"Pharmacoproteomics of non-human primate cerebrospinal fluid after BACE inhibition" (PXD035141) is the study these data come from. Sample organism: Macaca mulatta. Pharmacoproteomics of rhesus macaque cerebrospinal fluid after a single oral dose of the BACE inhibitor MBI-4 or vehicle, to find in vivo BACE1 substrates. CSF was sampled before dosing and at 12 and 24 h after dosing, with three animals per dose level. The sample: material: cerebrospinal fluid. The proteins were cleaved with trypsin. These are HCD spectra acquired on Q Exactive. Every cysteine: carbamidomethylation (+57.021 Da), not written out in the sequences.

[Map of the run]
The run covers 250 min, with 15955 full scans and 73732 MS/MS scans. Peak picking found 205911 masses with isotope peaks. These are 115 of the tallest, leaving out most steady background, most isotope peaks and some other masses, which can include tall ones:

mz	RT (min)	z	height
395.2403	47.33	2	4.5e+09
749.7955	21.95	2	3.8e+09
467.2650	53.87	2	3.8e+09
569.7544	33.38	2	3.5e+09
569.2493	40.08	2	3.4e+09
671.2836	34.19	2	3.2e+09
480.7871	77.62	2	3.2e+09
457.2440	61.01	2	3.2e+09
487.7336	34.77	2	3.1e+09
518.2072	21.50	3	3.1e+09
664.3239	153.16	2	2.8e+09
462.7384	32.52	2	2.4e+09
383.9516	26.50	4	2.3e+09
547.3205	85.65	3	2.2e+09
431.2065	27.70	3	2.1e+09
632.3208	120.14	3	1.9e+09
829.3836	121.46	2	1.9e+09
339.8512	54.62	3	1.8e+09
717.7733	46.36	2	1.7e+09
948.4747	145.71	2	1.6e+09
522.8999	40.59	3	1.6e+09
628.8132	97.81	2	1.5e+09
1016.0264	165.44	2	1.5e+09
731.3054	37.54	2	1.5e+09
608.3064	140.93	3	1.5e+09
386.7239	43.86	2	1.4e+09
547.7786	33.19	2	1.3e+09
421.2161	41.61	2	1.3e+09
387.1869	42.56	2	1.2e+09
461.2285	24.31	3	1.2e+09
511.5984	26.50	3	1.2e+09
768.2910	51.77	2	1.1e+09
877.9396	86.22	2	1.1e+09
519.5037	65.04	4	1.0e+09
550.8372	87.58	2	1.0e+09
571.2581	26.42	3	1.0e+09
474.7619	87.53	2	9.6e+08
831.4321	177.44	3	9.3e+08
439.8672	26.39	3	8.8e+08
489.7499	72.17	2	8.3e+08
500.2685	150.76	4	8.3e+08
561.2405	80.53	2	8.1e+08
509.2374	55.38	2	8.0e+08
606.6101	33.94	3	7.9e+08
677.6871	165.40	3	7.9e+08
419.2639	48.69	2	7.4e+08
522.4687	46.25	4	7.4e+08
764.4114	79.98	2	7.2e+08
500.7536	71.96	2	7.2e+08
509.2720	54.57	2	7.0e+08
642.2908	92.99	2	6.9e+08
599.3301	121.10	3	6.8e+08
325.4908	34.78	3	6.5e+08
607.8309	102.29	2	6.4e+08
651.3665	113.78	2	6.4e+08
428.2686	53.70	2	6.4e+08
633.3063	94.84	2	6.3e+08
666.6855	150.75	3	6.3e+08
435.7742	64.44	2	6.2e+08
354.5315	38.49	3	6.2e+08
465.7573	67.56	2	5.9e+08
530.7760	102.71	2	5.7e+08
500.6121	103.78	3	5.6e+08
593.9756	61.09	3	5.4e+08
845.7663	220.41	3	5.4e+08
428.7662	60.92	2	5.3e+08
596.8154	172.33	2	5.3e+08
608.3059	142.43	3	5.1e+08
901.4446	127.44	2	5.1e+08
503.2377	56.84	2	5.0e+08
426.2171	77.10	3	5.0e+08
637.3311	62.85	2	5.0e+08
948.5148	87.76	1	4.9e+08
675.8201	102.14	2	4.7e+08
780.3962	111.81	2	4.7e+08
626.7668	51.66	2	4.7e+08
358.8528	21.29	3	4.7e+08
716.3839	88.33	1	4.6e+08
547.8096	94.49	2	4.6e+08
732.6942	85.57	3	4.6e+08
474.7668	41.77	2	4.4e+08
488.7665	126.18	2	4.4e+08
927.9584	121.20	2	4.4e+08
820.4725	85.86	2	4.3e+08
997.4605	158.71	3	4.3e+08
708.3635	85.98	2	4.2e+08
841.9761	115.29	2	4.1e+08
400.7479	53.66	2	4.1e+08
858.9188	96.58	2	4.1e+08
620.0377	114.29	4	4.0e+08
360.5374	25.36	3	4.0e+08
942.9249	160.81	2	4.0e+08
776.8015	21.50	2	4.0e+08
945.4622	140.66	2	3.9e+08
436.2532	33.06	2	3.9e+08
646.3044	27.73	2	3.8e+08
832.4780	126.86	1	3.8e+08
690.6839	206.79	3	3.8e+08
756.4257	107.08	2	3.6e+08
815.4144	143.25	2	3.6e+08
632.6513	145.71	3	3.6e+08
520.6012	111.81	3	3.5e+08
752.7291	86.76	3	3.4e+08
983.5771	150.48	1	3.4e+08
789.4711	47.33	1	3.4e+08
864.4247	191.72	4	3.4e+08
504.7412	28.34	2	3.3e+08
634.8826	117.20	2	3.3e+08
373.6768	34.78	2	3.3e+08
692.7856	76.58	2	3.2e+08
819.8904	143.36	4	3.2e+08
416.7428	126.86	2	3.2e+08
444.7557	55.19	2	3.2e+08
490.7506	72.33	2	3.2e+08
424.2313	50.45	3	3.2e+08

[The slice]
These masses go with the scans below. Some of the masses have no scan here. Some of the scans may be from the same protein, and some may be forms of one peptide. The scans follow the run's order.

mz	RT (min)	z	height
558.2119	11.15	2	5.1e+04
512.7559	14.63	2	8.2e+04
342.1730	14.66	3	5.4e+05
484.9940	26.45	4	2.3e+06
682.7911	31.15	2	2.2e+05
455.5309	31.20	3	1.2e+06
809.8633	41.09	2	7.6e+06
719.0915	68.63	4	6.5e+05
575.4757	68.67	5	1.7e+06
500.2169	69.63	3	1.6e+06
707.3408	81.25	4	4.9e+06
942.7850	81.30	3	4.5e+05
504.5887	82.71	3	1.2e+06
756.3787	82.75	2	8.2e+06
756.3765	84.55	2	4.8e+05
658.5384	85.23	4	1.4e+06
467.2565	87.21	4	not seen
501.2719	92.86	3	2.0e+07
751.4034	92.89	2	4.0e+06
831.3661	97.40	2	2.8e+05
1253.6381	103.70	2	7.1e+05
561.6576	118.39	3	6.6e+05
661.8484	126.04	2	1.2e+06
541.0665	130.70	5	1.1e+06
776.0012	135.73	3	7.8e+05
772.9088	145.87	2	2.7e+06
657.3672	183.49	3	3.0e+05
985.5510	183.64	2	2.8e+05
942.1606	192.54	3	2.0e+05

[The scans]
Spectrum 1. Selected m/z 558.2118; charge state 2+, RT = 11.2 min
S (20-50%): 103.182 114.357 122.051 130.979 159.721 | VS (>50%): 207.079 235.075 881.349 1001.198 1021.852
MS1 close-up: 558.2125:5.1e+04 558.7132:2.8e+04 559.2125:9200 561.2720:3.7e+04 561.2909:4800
Candidates:
1. M[+15.9949]SPADGSM[+15.9949]CK (60%)
Annotation: 207.08 a2, 235.08 b2, 881.35 y8

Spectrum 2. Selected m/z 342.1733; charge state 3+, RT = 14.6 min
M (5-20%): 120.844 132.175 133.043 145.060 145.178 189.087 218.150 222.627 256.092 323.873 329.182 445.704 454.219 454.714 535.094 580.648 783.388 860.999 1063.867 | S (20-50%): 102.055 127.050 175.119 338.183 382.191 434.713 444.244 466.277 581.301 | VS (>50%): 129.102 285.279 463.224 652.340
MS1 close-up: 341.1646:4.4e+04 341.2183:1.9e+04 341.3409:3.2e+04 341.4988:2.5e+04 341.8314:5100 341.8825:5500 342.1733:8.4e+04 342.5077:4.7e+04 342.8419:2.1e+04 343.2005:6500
Candidates:
1. VGSEADKYR (99%)
Annotation: 102.06 imm. E, 127.05 internal GS-H2O, 129.10 a2, 145.06 internal GS, 175.12 y1, 338.18 y2, 382.19 y6-H2O++, 434.71 y7++, 454.22 y8-H2O++, 454.71 y8-NH3++, 463.22 y8++, 466.28 y3, 581.30 y4, 652.34 y5

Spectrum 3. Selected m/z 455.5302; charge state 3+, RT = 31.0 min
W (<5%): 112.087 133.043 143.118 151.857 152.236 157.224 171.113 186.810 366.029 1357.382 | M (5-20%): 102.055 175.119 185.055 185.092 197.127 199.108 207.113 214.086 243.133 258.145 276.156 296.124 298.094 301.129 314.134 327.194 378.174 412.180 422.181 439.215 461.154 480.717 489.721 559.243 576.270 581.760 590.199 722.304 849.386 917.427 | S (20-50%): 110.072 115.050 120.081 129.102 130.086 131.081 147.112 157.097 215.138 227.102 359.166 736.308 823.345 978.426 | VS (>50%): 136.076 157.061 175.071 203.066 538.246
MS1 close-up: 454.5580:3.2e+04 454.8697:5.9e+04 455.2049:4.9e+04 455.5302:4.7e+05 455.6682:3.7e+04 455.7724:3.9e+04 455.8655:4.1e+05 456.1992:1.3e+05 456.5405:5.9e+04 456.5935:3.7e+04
Candidates:
1. SDSPEICHYEK (99%)
Annotation: 102.06 imm. E, 110.07 imm. H, 129.10 y1-H2O, 130.09 y1-NH3, 133.04 imm. C(cam), 136.08 imm. Y, 147.11 y1, 157.10 internal SP-CO, 175.07 a2, 185.06 b2-H2O, 185.09 internal SP, 199.11 internal PE-CO, 203.07 b2, 215.14 internal EI-CO, 227.10 internal PE, 243.13 internal EI, 258.15 y2-H2O, 276.16 y2, 296.12 internal SPE-H2O, 298.09 internal CH, 301.13 internal HY, 314.13 internal SPE, 359.17 y8+++, 439.22 y3, 480.72 y7-H2O++, 489.72 y7++, 538.25 y8++, 559.24 y4-NH3, 576.27 y4, 581.76 y9++, 590.20 internal CHYE, 736.31 y5, 849.39 y6, 978.43 y7

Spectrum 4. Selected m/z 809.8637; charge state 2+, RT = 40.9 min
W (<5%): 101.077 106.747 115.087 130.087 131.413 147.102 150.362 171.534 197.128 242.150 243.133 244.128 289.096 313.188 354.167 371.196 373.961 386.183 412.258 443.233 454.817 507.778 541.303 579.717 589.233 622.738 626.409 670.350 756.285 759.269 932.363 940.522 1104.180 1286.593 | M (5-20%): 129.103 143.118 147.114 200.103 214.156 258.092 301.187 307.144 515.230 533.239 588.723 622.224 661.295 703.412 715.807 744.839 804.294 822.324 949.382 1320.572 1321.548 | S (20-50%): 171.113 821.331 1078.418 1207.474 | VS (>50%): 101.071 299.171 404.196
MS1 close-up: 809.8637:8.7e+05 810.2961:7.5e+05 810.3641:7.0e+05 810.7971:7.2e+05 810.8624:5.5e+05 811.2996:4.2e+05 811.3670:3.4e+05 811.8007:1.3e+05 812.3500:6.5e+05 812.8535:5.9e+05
Candidates:
1. VAQLEEQCQEPCK (99%)
Annotation: 101.07 imm. Q, 129.10 y1-H2O, 130.09 y1-NH3, 143.12 a2, 147.11 y1, 171.11 b2, 200.10 internal AQ, 214.16 internal QL-CO, 242.15 internal QL, 243.13 internal LE, 258.09 internal PC, 289.10 internal QC, 299.17 b3, 307.14 y2, 313.19 internal AQL, 371.20 internal QLE, 404.20 y3, 412.26 b4, 515.23 y4-H2O, 533.24 y4, 541.30 b5, 661.30 y5, 670.35 b6, 715.81 y11-H2O++, 804.29 y6-NH3, 821.33 y6, 932.36 y7-NH3, 949.38 y7, 1078.42 y8, 1207.47 y9, 1320.57 y10

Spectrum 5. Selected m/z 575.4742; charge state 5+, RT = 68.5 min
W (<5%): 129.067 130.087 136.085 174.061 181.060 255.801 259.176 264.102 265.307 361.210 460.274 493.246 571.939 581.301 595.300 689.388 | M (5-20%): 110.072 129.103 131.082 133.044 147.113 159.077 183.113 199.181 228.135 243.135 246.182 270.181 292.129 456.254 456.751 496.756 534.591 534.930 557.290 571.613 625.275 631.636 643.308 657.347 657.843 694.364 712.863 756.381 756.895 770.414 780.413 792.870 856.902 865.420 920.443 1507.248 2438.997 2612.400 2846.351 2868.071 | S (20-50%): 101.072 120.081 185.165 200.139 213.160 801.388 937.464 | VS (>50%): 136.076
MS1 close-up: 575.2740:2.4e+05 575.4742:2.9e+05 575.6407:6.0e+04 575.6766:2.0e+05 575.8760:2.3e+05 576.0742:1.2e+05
Candidates:
1. NLQPHDAGFYQCQSLHGSEADTLRK via the M+1 peak (90%)
Annotation: 101.07 imm. Q, 110.07 imm. H, 120.08 imm. F, 129.07 internal AG, 129.10 y1-H2O, 130.09 y1-NH3, 133.04 imm. C(cam), 136.08 imm. Y, 147.11 y1, 200.14 a2, 228.14 b2, 259.18 y4++, 292.13 internal YQ, 534.59 y14+++, 534.93 y14+++ isotope, 557.29 y10++, 625.28 internal PHDAGF, 631.64 y16+++, 657.35 y12++, 657.84 y12++ isotope, 712.86 y13-NH3++, 792.87 y14-NH3++, 801.39 y14++, 856.90 y15-NH3++, 865.42 y15++

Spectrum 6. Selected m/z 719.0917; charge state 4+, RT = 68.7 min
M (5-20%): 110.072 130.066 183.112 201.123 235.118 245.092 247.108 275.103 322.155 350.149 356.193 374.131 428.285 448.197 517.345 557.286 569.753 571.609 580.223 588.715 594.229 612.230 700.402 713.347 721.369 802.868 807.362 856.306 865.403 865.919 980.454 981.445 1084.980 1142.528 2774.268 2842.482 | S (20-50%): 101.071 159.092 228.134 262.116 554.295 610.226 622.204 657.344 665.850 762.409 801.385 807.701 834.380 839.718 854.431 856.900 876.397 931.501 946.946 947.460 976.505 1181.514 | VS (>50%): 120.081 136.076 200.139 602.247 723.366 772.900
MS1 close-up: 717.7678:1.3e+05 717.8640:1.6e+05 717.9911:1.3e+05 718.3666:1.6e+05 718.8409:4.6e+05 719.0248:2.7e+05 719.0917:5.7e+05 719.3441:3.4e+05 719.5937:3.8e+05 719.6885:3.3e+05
Candidates:
1. NLQPHDAGFYQCQSLHGSEADTLRK via the M+1 peak (90%)
Annotation: 101.07 imm. Q, 110.07 imm. H, 120.08 imm. F, 136.08 imm. Y, 200.14 a2, 228.13 b2, 356.19 b3, 517.35 y4, 557.29 y10++, 657.34 y12++, 721.37 y13++, 801.39 y14++, 807.36 y21+++, 807.70 y21+++ isotope, 839.72 y22+++, 856.90 y15-NH3++, 865.40 y15++, 946.95 y16++, 976.51 y9, 980.45 b9

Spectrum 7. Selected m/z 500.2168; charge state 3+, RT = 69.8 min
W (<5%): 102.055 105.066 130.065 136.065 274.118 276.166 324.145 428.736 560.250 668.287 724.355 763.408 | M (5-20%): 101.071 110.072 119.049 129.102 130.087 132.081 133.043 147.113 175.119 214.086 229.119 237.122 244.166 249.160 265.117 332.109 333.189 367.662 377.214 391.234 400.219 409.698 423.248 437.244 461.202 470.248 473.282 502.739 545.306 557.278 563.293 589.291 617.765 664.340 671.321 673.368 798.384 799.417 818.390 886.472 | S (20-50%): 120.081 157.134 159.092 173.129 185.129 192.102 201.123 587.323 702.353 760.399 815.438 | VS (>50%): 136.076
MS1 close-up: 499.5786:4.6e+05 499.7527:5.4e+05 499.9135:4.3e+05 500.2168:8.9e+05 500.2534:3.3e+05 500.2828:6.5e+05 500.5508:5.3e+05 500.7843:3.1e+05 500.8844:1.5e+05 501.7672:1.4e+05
Candidates:
1. YTDDWFNSHGTR (99%)
Annotation: 110.07 imm. H, 120.08 imm. F, 136.08 imm. Y, 159.09 imm. W, 175.12 y1, 237.12 a2, 265.12 b2, 276.17 y2, 332.11 internal TDD, 333.19 y3, 409.70 y7++, 470.25 y4, 502.74 y8++, 557.28 y5, 560.25 y9++, 617.77 y10++, 668.29 y11++, 671.32 y6, 818.39 y7
Likely co-fragmented peptide: LALDNGGLAR [z=2] - 185.13 b2, 473.28 y5, 587.32 y6, 702.35 y7, 815.44 y8, 886.47 y9

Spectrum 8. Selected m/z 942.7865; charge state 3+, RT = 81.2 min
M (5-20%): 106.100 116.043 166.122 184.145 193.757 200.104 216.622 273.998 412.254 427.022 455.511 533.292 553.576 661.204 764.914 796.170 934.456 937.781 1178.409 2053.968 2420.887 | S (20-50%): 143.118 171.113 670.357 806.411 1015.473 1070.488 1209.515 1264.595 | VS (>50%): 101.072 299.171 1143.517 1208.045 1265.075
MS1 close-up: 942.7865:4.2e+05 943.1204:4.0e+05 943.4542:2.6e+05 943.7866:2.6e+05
Against scan 4, the neutral mass is about 1207.62 Da heavier. Shared peaks include scan 4's b2, b3 and b4.
Candidates:
1. VAQLEEQCQEPCKDTVQIHDITGK (90%)
Annotation: 101.07 imm. Q, 143.12 a2, 171.11 b2, 200.10 internal AQ, 299.17 b3, 412.25 b4, 533.29 y5, 670.36 y6, 806.41 y14++, 1070.49 b18-NH3++, 1143.52 y19++, 1208.05 y20++, 1264.60 y21++

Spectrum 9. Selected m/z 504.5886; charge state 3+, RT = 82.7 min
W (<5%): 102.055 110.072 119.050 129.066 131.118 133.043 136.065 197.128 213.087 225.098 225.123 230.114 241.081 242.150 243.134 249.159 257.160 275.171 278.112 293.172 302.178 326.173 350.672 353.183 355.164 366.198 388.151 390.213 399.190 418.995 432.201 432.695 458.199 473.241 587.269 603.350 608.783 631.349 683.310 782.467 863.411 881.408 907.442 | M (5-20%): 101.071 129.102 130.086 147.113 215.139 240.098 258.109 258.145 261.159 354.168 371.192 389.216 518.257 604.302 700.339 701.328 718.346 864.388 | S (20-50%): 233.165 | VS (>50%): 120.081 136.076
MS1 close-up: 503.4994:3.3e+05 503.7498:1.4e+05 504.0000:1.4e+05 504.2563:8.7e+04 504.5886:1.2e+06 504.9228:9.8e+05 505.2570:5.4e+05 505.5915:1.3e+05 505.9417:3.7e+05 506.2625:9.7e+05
Candidates:
1. FLQEIYNTNNQK (99%)
Annotation: 101.07 imm. Q, 102.06 imm. E, 120.08 imm. F, 129.10 y1-H2O, 130.09 y1-NH3, 136.08 imm. Y, 147.11 y1, 215.14 internal EI-CO, 225.12 internal EI-H2O, 230.11 internal QE-CO, 233.17 a2, 240.10 internal QE-H2O, 242.15 internal LQ, 243.13 internal EI, 257.16 y2-H2O, 258.11 internal QE, 258.15 y2-NH3, 261.16 b2, 275.17 y2, 278.11 internal YN, 350.67 y6-H2O++, 353.18 internal LQE-H2O, 371.19 internal LQE, 389.22 b3, 432.20 y7-H2O++, 432.70 y7-NH3++, 458.20 internal TNNQ, 518.26 b4, 603.35 a5, 604.30 y5, 631.35 b5, 700.34 y6-H2O, 718.35 y6, 864.39 y7-NH3, 881.41 y7

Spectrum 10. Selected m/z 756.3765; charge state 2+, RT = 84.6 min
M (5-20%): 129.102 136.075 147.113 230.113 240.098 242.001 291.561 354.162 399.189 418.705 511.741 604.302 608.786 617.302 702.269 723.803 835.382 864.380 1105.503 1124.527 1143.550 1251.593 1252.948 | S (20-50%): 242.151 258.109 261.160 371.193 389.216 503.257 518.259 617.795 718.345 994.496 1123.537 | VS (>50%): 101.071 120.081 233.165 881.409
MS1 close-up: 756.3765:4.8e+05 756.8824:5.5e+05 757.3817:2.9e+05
Same neutral mass as scan 9, at another charge, but 2 min later. The peaks in common include scan 9's b2, b3, b4, y1, y5, y6 and y7.
Candidates:
1. FLQEIYNTNNQK (99%)
Annotation: 101.07 imm. Q, 120.08 imm. F, 129.10 y1-H2O, 136.08 imm. Y, 147.11 y1, 230.11 internal QE-CO, 233.17 a2, 240.10 internal QE-H2O, 242.15 internal LQ, 258.11 internal QE, 261.16 b2, 371.19 internal LQE, 389.22 b3, 503.26 y4, 518.26 b4, 604.30 y5, 617.30 y10-H2O++, 617.80 y10-NH3++, 718.35 y6, 864.38 y7-NH3, 881.41 y7, 994.50 y8, 1123.54 b9, 1251.59 y10

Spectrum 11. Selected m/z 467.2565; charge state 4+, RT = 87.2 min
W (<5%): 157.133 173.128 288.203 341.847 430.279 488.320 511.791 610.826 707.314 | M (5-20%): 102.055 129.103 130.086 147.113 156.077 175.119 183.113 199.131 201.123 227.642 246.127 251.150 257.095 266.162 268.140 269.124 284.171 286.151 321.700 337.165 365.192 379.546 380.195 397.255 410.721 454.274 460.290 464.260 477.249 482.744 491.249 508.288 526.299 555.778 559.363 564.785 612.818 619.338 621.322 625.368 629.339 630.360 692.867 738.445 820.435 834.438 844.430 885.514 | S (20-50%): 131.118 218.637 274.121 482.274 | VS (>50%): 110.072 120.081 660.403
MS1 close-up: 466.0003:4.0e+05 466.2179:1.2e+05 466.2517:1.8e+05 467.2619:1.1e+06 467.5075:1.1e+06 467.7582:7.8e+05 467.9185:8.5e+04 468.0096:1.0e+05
Candidates:
1. ERPVFTNHFLVELHK (99%)
Annotation: 102.06 a1, 110.07 imm. H, 120.08 imm. F, 129.10 y1-H2O, 130.09 y1-NH3, 147.11 y1, 199.13 y3++, 251.15 internal LH, 266.16 y2-H2O, 268.14 b2-H2O, 269.12 b2-NH3, 284.17 y2, 286.15 b2, 365.19 b3-H2O, 379.55 y9+++, 380.20 internal ELH, 397.26 y3, 454.27 a4, 464.26 b4-H2O, 482.27 b4, 491.25 b8++, 508.29 y4-H2O, 511.79 y8++, 526.30 y4, 555.78 b9-H2O++, 564.79 b9++, 610.83 y10-NH3++, 612.82 b10-NH3++, 619.34 y10++, 621.32 b10++, 625.37 y5, 629.34 b5, 692.87 y11++, 738.45 y6, 844.43 b7, 885.51 y7

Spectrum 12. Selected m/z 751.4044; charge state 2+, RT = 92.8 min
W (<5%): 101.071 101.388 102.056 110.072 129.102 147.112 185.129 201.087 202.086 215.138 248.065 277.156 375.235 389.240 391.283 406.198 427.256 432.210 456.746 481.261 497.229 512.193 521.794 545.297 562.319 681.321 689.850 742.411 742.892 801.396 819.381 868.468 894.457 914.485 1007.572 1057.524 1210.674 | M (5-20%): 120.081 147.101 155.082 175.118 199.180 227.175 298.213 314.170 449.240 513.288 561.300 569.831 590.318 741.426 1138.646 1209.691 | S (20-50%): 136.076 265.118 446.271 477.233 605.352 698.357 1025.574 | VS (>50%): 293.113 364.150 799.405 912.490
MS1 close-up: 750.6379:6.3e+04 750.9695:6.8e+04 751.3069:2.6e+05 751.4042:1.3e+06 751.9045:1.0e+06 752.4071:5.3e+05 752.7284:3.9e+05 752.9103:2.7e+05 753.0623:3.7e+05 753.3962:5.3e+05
Candidates:
1. YEALILTHDASIR (99%)
Annotation: 102.06 imm. E, 110.07 imm. H, 136.08 imm. Y, 175.12 y1, 185.13 internal AL, 199.18 internal LI-CO, 201.09 internal EA, 215.14 internal LT, 227.18 internal LI, 265.12 a2, 293.11 b2, 298.21 internal ALI, 314.17 internal EAL, 364.15 b3, 375.24 y3, 427.26 internal EALI, 446.27 y4, 449.24 a4, 456.75 y8++, 477.23 b4, 513.29 y9++, 561.30 y5, 562.32 a5, 569.83 y10++, 590.32 b5, 605.35 y11++, 698.36 y6, 742.89 prec-NH3++, 799.41 y7, 912.49 y8, 1007.57 y9-H2O, 1025.57 y9, 1138.65 y10, 1209.69 y11

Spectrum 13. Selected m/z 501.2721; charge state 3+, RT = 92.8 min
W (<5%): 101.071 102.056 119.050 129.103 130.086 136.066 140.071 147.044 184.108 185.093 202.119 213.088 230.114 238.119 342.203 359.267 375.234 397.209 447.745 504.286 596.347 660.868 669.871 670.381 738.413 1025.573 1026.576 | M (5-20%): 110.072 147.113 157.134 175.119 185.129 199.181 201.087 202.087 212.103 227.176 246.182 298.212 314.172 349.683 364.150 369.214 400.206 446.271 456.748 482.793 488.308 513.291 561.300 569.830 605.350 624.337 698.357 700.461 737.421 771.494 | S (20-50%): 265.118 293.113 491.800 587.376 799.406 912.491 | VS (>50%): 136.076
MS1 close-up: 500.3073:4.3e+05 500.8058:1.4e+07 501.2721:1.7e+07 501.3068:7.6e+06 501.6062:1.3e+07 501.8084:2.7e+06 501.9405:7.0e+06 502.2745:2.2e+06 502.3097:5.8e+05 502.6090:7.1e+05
Same neutral mass as scan 12, at another charge and at about the same time. The peaks in common include scan 12's y6, y7, y8, y8++, y9, y9++, y10++ and y11++.
Candidates:
1. YEALILTHDASIR (99%)
Annotation: 102.06 imm. E, 110.07 imm. H, 136.08 imm. Y, 157.13 internal AL-CO, 175.12 y1, 185.13 internal AL, 199.18 internal LI-CO, 201.09 internal EA, 227.18 internal LI, 265.12 a2, 293.11 b2, 298.21 internal ALI, 314.17 internal EAL, 349.68 y6++, 364.15 b3, 375.23 y3, 400.21 y7++, 446.27 y4, 447.75 y8-H2O++, 456.75 y8++, 504.29 y9-H2O++, 513.29 y9++, 561.30 y5, 569.83 y10++, 596.35 y11-H2O++, 605.35 y11++, 660.87 y12-H2O++, 669.87 y12++, 698.36 y6, 799.41 y7, 912.49 y8, 1025.57 y9, 1026.58 y9 isotope

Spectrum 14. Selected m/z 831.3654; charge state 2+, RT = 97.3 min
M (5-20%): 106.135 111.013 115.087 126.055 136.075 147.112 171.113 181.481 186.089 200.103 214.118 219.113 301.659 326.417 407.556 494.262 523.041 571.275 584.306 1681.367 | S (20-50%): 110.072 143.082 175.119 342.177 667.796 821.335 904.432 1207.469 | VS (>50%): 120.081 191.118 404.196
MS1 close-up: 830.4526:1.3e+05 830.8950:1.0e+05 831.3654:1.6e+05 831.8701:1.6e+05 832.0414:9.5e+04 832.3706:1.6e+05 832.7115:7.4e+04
Relative to scan 4, this peptide measures about 43.00 Da heavier. Recurring here: that scan's y1, y3, y6 and y9. Moved by the same mass: scan 4's b2 to 214.12, b3 to 342.18, b5 to 584.31.
Candidates:
1. [+43.0058]-VAQLEEQCQEPCK (85%)
Annotation: 115.09 a1, 143.08 b1, 147.11 y1, 214.12 b2, 342.18 b3, 404.20 y3, 584.31 b5, 821.34 y6, 1207.47 y9

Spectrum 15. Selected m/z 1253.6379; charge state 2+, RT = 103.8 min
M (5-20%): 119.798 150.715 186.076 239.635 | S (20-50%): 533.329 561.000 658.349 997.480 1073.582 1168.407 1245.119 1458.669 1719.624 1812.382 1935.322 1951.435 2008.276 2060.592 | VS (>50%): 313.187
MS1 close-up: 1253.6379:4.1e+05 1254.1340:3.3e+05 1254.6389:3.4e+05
Candidates:
1. AIQLSYNPDESSKPNTIDTATLK (60%)
Annotation: 313.19 b3, 533.33 y5, 658.35 b6-H2O, 997.48 y18++, 1073.58 y10, 1245.12 prec-NH3++

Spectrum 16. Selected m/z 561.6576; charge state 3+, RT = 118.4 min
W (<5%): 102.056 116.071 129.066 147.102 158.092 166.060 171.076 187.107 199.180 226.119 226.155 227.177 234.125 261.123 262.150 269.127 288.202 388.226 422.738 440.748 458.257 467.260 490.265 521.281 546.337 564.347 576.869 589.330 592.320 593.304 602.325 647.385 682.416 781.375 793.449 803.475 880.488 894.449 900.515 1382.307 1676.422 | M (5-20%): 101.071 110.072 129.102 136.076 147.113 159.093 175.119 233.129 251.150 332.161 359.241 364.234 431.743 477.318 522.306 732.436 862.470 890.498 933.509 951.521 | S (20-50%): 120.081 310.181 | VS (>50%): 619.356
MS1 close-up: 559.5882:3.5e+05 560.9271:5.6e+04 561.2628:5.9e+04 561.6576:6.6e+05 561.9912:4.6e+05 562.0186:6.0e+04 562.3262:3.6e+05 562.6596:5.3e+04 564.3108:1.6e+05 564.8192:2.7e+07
Candidates:
1. IHLISTQSAIPYALR (99%)
Annotation: 101.07 imm. Q, 110.07 imm. H, 136.08 imm. Y, 158.09 y1-NH3, 175.12 y1, 199.18 internal LI-CO, 227.18 internal LI, 233.13 internal PY-CO, 251.15 b2, 261.12 internal PY, 288.20 y2, 310.18 y5++, 332.16 internal PYA, 359.24 y3, 364.23 b3, 388.23 b7-H2O++, 431.74 b8-H2O++, 440.75 b8++, 467.26 b9-H2O++, 477.32 b4, 522.31 y4, 546.34 b5-H2O, 564.35 b5, 602.33 y5-NH3, 619.36 y5, 647.39 b6-H2O, 732.44 y6, 793.45 b7, 803.48 y7, 862.47 b8-H2O, 880.49 b8, 890.50 y8, 933.51 b9-H2O, 951.52 b9

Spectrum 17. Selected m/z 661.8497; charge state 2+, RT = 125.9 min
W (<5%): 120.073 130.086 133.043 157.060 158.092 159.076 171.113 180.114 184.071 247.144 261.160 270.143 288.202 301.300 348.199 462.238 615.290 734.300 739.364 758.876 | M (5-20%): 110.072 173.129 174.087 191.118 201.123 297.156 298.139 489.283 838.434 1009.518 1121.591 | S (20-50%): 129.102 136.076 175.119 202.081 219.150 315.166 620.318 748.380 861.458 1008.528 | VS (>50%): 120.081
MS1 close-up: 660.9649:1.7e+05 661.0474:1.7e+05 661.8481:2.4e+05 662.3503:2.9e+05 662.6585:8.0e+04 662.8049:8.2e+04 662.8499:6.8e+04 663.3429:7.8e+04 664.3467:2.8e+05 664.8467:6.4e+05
Candidates:
1. NSLFLQMNSLR (99%)
Annotation: 120.08 imm. F, 158.09 y1-NH3, 173.13 internal SL-CO, 174.09 a2, 175.12 y1, 184.07 b2-H2O, 201.12 internal SL, 202.08 b2, 261.16 internal LF, 288.20 y2, 297.16 b3-H2O, 298.14 b3-NH3, 315.17 b3, 462.24 b4, 489.28 y4, 620.32 y5, 748.38 y6, 861.46 y7, 1008.53 y8

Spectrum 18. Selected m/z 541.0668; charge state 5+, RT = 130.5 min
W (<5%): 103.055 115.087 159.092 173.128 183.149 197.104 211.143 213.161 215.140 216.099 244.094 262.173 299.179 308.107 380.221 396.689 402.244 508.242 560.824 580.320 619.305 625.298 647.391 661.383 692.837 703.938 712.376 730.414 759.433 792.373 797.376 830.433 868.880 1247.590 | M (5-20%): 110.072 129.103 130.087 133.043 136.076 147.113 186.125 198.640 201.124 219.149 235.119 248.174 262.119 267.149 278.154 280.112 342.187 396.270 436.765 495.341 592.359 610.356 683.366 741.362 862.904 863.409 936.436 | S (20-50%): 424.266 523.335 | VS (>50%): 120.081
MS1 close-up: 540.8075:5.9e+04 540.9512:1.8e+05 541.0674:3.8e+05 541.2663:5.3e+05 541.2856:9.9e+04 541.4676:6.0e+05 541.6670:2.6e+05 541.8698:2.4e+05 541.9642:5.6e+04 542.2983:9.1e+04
Candidates:
1. GRPLVCFFNEPHLQVDFHTEMK (99%)
Annotation: 110.07 imm. H, 120.08 imm. F, 129.10 y1-H2O, 130.09 y1-NH3, 133.04 imm. C(cam), 147.11 y1, 183.15 internal PL-CO, 197.10 b2-NH3, 211.14 internal PL, 213.16 internal LV, 216.10 internal NE-CO, 235.12 internal PH, 244.09 internal NE, 262.12 internal FN, 262.17 b5++, 278.15 y2, 280.11 internal CF-CO, 308.11 internal CF, 342.19 b6++, 396.27 a4, 396.69 y6++, 424.27 b4, 495.34 a5, 508.24 y4, 523.34 b5, 683.37 b6, 692.84 y11++, 741.36 y12++, 792.37 y6, 797.38 y13-NH3++, 830.43 b7, 862.90 y14++, 863.41 y14++ isotope, 936.44 y15++

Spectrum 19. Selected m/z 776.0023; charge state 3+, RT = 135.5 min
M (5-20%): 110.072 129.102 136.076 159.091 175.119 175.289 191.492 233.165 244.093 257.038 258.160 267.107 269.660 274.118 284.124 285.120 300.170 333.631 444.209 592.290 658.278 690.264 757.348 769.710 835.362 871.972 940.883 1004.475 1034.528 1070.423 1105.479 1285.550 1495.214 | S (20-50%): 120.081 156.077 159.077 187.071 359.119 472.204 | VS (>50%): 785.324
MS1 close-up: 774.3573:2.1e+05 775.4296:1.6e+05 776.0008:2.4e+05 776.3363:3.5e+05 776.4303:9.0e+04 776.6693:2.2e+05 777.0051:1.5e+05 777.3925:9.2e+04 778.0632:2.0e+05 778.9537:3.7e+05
Candidates:
1. DAGDLWVPGESESFEDAHVEH (90%)
Annotation: 110.07 imm. H, 120.08 imm. F, 156.08 y1, 159.08 a2, 159.09 imm. W, 187.07 b2, 244.09 b3, 267.11 y2-H2O, 284.12 internal PGE, 285.12 y2, 300.17 internal LW, 359.12 b4, 444.21 a5, 472.20 b5, 592.29 y5, 658.28 b6, 757.35 b7, 785.32 y14++

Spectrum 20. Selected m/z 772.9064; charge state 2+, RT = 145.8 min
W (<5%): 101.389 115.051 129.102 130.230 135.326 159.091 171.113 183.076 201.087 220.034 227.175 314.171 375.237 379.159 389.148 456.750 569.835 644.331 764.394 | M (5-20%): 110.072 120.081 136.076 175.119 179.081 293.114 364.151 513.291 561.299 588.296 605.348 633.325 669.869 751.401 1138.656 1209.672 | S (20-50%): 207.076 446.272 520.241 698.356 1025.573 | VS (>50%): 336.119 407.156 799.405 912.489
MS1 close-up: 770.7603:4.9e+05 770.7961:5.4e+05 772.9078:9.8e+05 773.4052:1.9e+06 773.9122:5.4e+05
Relative to scan 13, the neutral mass is about 43.00 Da heavier. Shared peaks include scan 13's y7, y8, y8++, y9, y9++, y10++, y11++ and y12++. Moved by the same mass: scan 13's b2 to 336.12, b3 to 407.16.
Candidates:
1. [+43.0058]-YEALILTHDASIR (90%)
Annotation: 110.07 imm. H, 136.08 imm. Y, 175.12 y1, 179.08 a1, 183.08 internal EA-H2O, 201.09 internal EA, 207.08 b1, 227.18 internal LI, 314.17 internal EAL, 336.12 b2, 375.24 y3, 379.16 a3, 389.15 b3-H2O, 407.16 b3, 446.27 y4, 456.75 y8++, 513.29 y9++, 520.24 b4, 561.30 y5, 569.84 y10++, 605.35 y11++, 633.33 b5, 669.87 y12++, 698.36 y6, 764.39 prec-NH3++, 799.41 y7, 912.49 y8, 1025.57 y9, 1138.66 y10

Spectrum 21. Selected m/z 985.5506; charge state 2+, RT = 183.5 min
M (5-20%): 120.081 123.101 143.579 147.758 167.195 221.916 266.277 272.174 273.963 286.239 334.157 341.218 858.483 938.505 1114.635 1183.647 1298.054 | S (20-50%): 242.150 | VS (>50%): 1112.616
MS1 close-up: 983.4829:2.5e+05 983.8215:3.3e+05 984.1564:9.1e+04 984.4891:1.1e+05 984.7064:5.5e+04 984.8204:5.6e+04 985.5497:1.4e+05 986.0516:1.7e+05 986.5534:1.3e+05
Candidates:
1. IQVFWIAPPAGTGCVILK (60%)
Annotation: 120.08 imm. F, 242.15 b2, 334.16 internal FW, 341.22 b3, 858.48 b7, 938.51 b8-NH3, 1112.62 y11, 1183.65 y12

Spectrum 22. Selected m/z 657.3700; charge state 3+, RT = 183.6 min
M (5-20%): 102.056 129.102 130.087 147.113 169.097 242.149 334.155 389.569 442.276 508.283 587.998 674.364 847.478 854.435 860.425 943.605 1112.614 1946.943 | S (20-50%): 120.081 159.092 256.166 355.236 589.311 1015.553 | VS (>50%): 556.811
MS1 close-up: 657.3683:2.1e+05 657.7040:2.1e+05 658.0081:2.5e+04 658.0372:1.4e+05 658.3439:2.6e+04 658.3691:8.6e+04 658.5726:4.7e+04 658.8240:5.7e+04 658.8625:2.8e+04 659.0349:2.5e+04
Candidates:
1. IQVFWIAPPAGTGCVILK (90%)
Annotation: 120.08 imm. F, 129.10 y1-H2O, 130.09 y1-NH3, 147.11 y1, 159.09 imm. W, 169.10 internal AP, 242.15 b2, 334.16 internal FW, 508.28 y10++, 556.81 y11++, 674.36 b5, 847.48 y8, 1015.55 y10, 1112.61 y11

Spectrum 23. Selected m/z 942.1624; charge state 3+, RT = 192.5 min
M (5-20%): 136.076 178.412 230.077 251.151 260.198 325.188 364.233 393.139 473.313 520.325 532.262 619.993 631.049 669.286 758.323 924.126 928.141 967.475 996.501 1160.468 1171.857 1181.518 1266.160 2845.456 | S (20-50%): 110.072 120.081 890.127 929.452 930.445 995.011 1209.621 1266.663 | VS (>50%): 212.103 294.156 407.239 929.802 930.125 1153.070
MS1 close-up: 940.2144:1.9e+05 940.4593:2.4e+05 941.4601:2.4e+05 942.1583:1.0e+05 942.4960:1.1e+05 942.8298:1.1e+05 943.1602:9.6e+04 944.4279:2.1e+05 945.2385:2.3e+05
Candidates:
1. [+43.0058]-IHLISTQSAIPYALRVELEDWNGR (40%)
Annotation: 110.07 imm. H, 136.08 imm. Y, 294.16 b2, 364.23 internal HLI, 407.24 b3, 520.33 b4, 532.26 y4, 758.32 y6-H2O, 890.13 y23+++, 995.01 y17++, 1153.07 y20++, 1209.62 y21++, 1266.16 y22++, 1266.66 y22++ isotope

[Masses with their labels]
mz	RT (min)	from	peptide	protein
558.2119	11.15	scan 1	M[+15.9949]SPADGSM[+15.9949]CK (uncertain)	SPON1, if the peptide is right
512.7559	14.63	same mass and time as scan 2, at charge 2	VGSEADKYR	Fibrinogen gamma chain (F6UYY8)
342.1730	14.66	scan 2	VGSEADKYR	Fibrinogen gamma chain (F6UYY8)
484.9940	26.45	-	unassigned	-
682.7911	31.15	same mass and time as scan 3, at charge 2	SDSPEICHYEK	RGMA
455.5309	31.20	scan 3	SDSPEICHYEK	RGMA
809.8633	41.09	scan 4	VAQLEEQCQEPCK	Fibrinogen gamma chain (F6UYY8)
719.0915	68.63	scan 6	NLQPHDAGFYQCQSLHGSEADTLRK via the M+1 peak	TREM2
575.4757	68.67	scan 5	NLQPHDAGFYQCQSLHGSEADTLRK via the M+1 peak	TREM2
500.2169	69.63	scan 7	YTDDWFNSHGTR	PCSK2
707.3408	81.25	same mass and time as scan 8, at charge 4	VAQLEEQCQEPCKDTVQIHDITGK	Fibrinogen gamma chain (F6UYY8)
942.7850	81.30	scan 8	VAQLEEQCQEPCKDTVQIHDITGK	Fibrinogen gamma chain (F6UYY8)
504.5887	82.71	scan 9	FLQEIYNTNNQK	Fibrinogen gamma chain (F6UYY8)
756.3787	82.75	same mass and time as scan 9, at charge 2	FLQEIYNTNNQK	Fibrinogen gamma chain (F6UYY8)
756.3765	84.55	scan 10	FLQEIYNTNNQK	Fibrinogen gamma chain (F6UYY8)
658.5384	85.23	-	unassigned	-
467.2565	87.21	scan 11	ERPVFTNHFLVELHK	PCSK2
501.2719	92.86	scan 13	YEALILTHDASIR	Fibrinogen gamma chain (F6UYY8)
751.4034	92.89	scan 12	YEALILTHDASIR	Fibrinogen gamma chain (F6UYY8)
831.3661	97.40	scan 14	[+43.0058]-VAQLEEQCQEPCK	Fibrinogen gamma chain (F6UYY8)
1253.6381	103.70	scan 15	AIQLSYNPDESSKPNTIDTATLK (uncertain)	Fibrinogen gamma chain (F6UYY8), if the peptide is right
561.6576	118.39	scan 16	IHLISTQSAIPYALR	Fibrinogen gamma chain (F6UYY8)
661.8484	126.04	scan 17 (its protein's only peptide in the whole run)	NSLFLQMNSLR	a variant or close relative of IGHV3-183 (rests on one peptide)
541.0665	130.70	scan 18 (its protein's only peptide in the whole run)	GRPLVCFFNEPHLQVDFHTEMK	Galectin (A0AA82WNZ0) (rests on one peptide)
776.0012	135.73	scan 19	DAGDLWVPGESESFEDAHVEH	TREM2
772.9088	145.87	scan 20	[+43.0058]-YEALILTHDASIR	Fibrinogen gamma chain (F6UYY8)
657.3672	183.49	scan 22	IQVFWIAPPAGTGCVILK	SPON1
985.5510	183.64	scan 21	IQVFWIAPPAGTGCVILK (uncertain)	SPON1, if the peptide is right
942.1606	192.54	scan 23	[+43.0058]-IHLISTQSAIPYALRVELEDWNGR (only a guess)	Fibrinogen gamma chain (F6UYY8), if the peptide is right

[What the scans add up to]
- Scans 2, 4, 8, 9, 10, 12, 13, 14, 16 and 20: 6 peptides of Fibrinogen gamma chain (EGK_16177, F6UYY8). These scans cover residues 122-146, 154-177, 259-273 and 293-301 of its 453 residues. Scans 15 and 23 may belong here too.
- Scans 5, 6 and 19: 2 peptides of Triggering receptor expressed on myeloid cells 2 (TREM2, F6W5Q0). These scans cover residues 129-153 and 167-187 of its 291 residues.
- Scans 7 and 11: 2 peptides of Neuroendocrine convertase 2 (PCSK2, F7GNE5). These scans cover residues 26-40 and 200-211 of its 638 residues.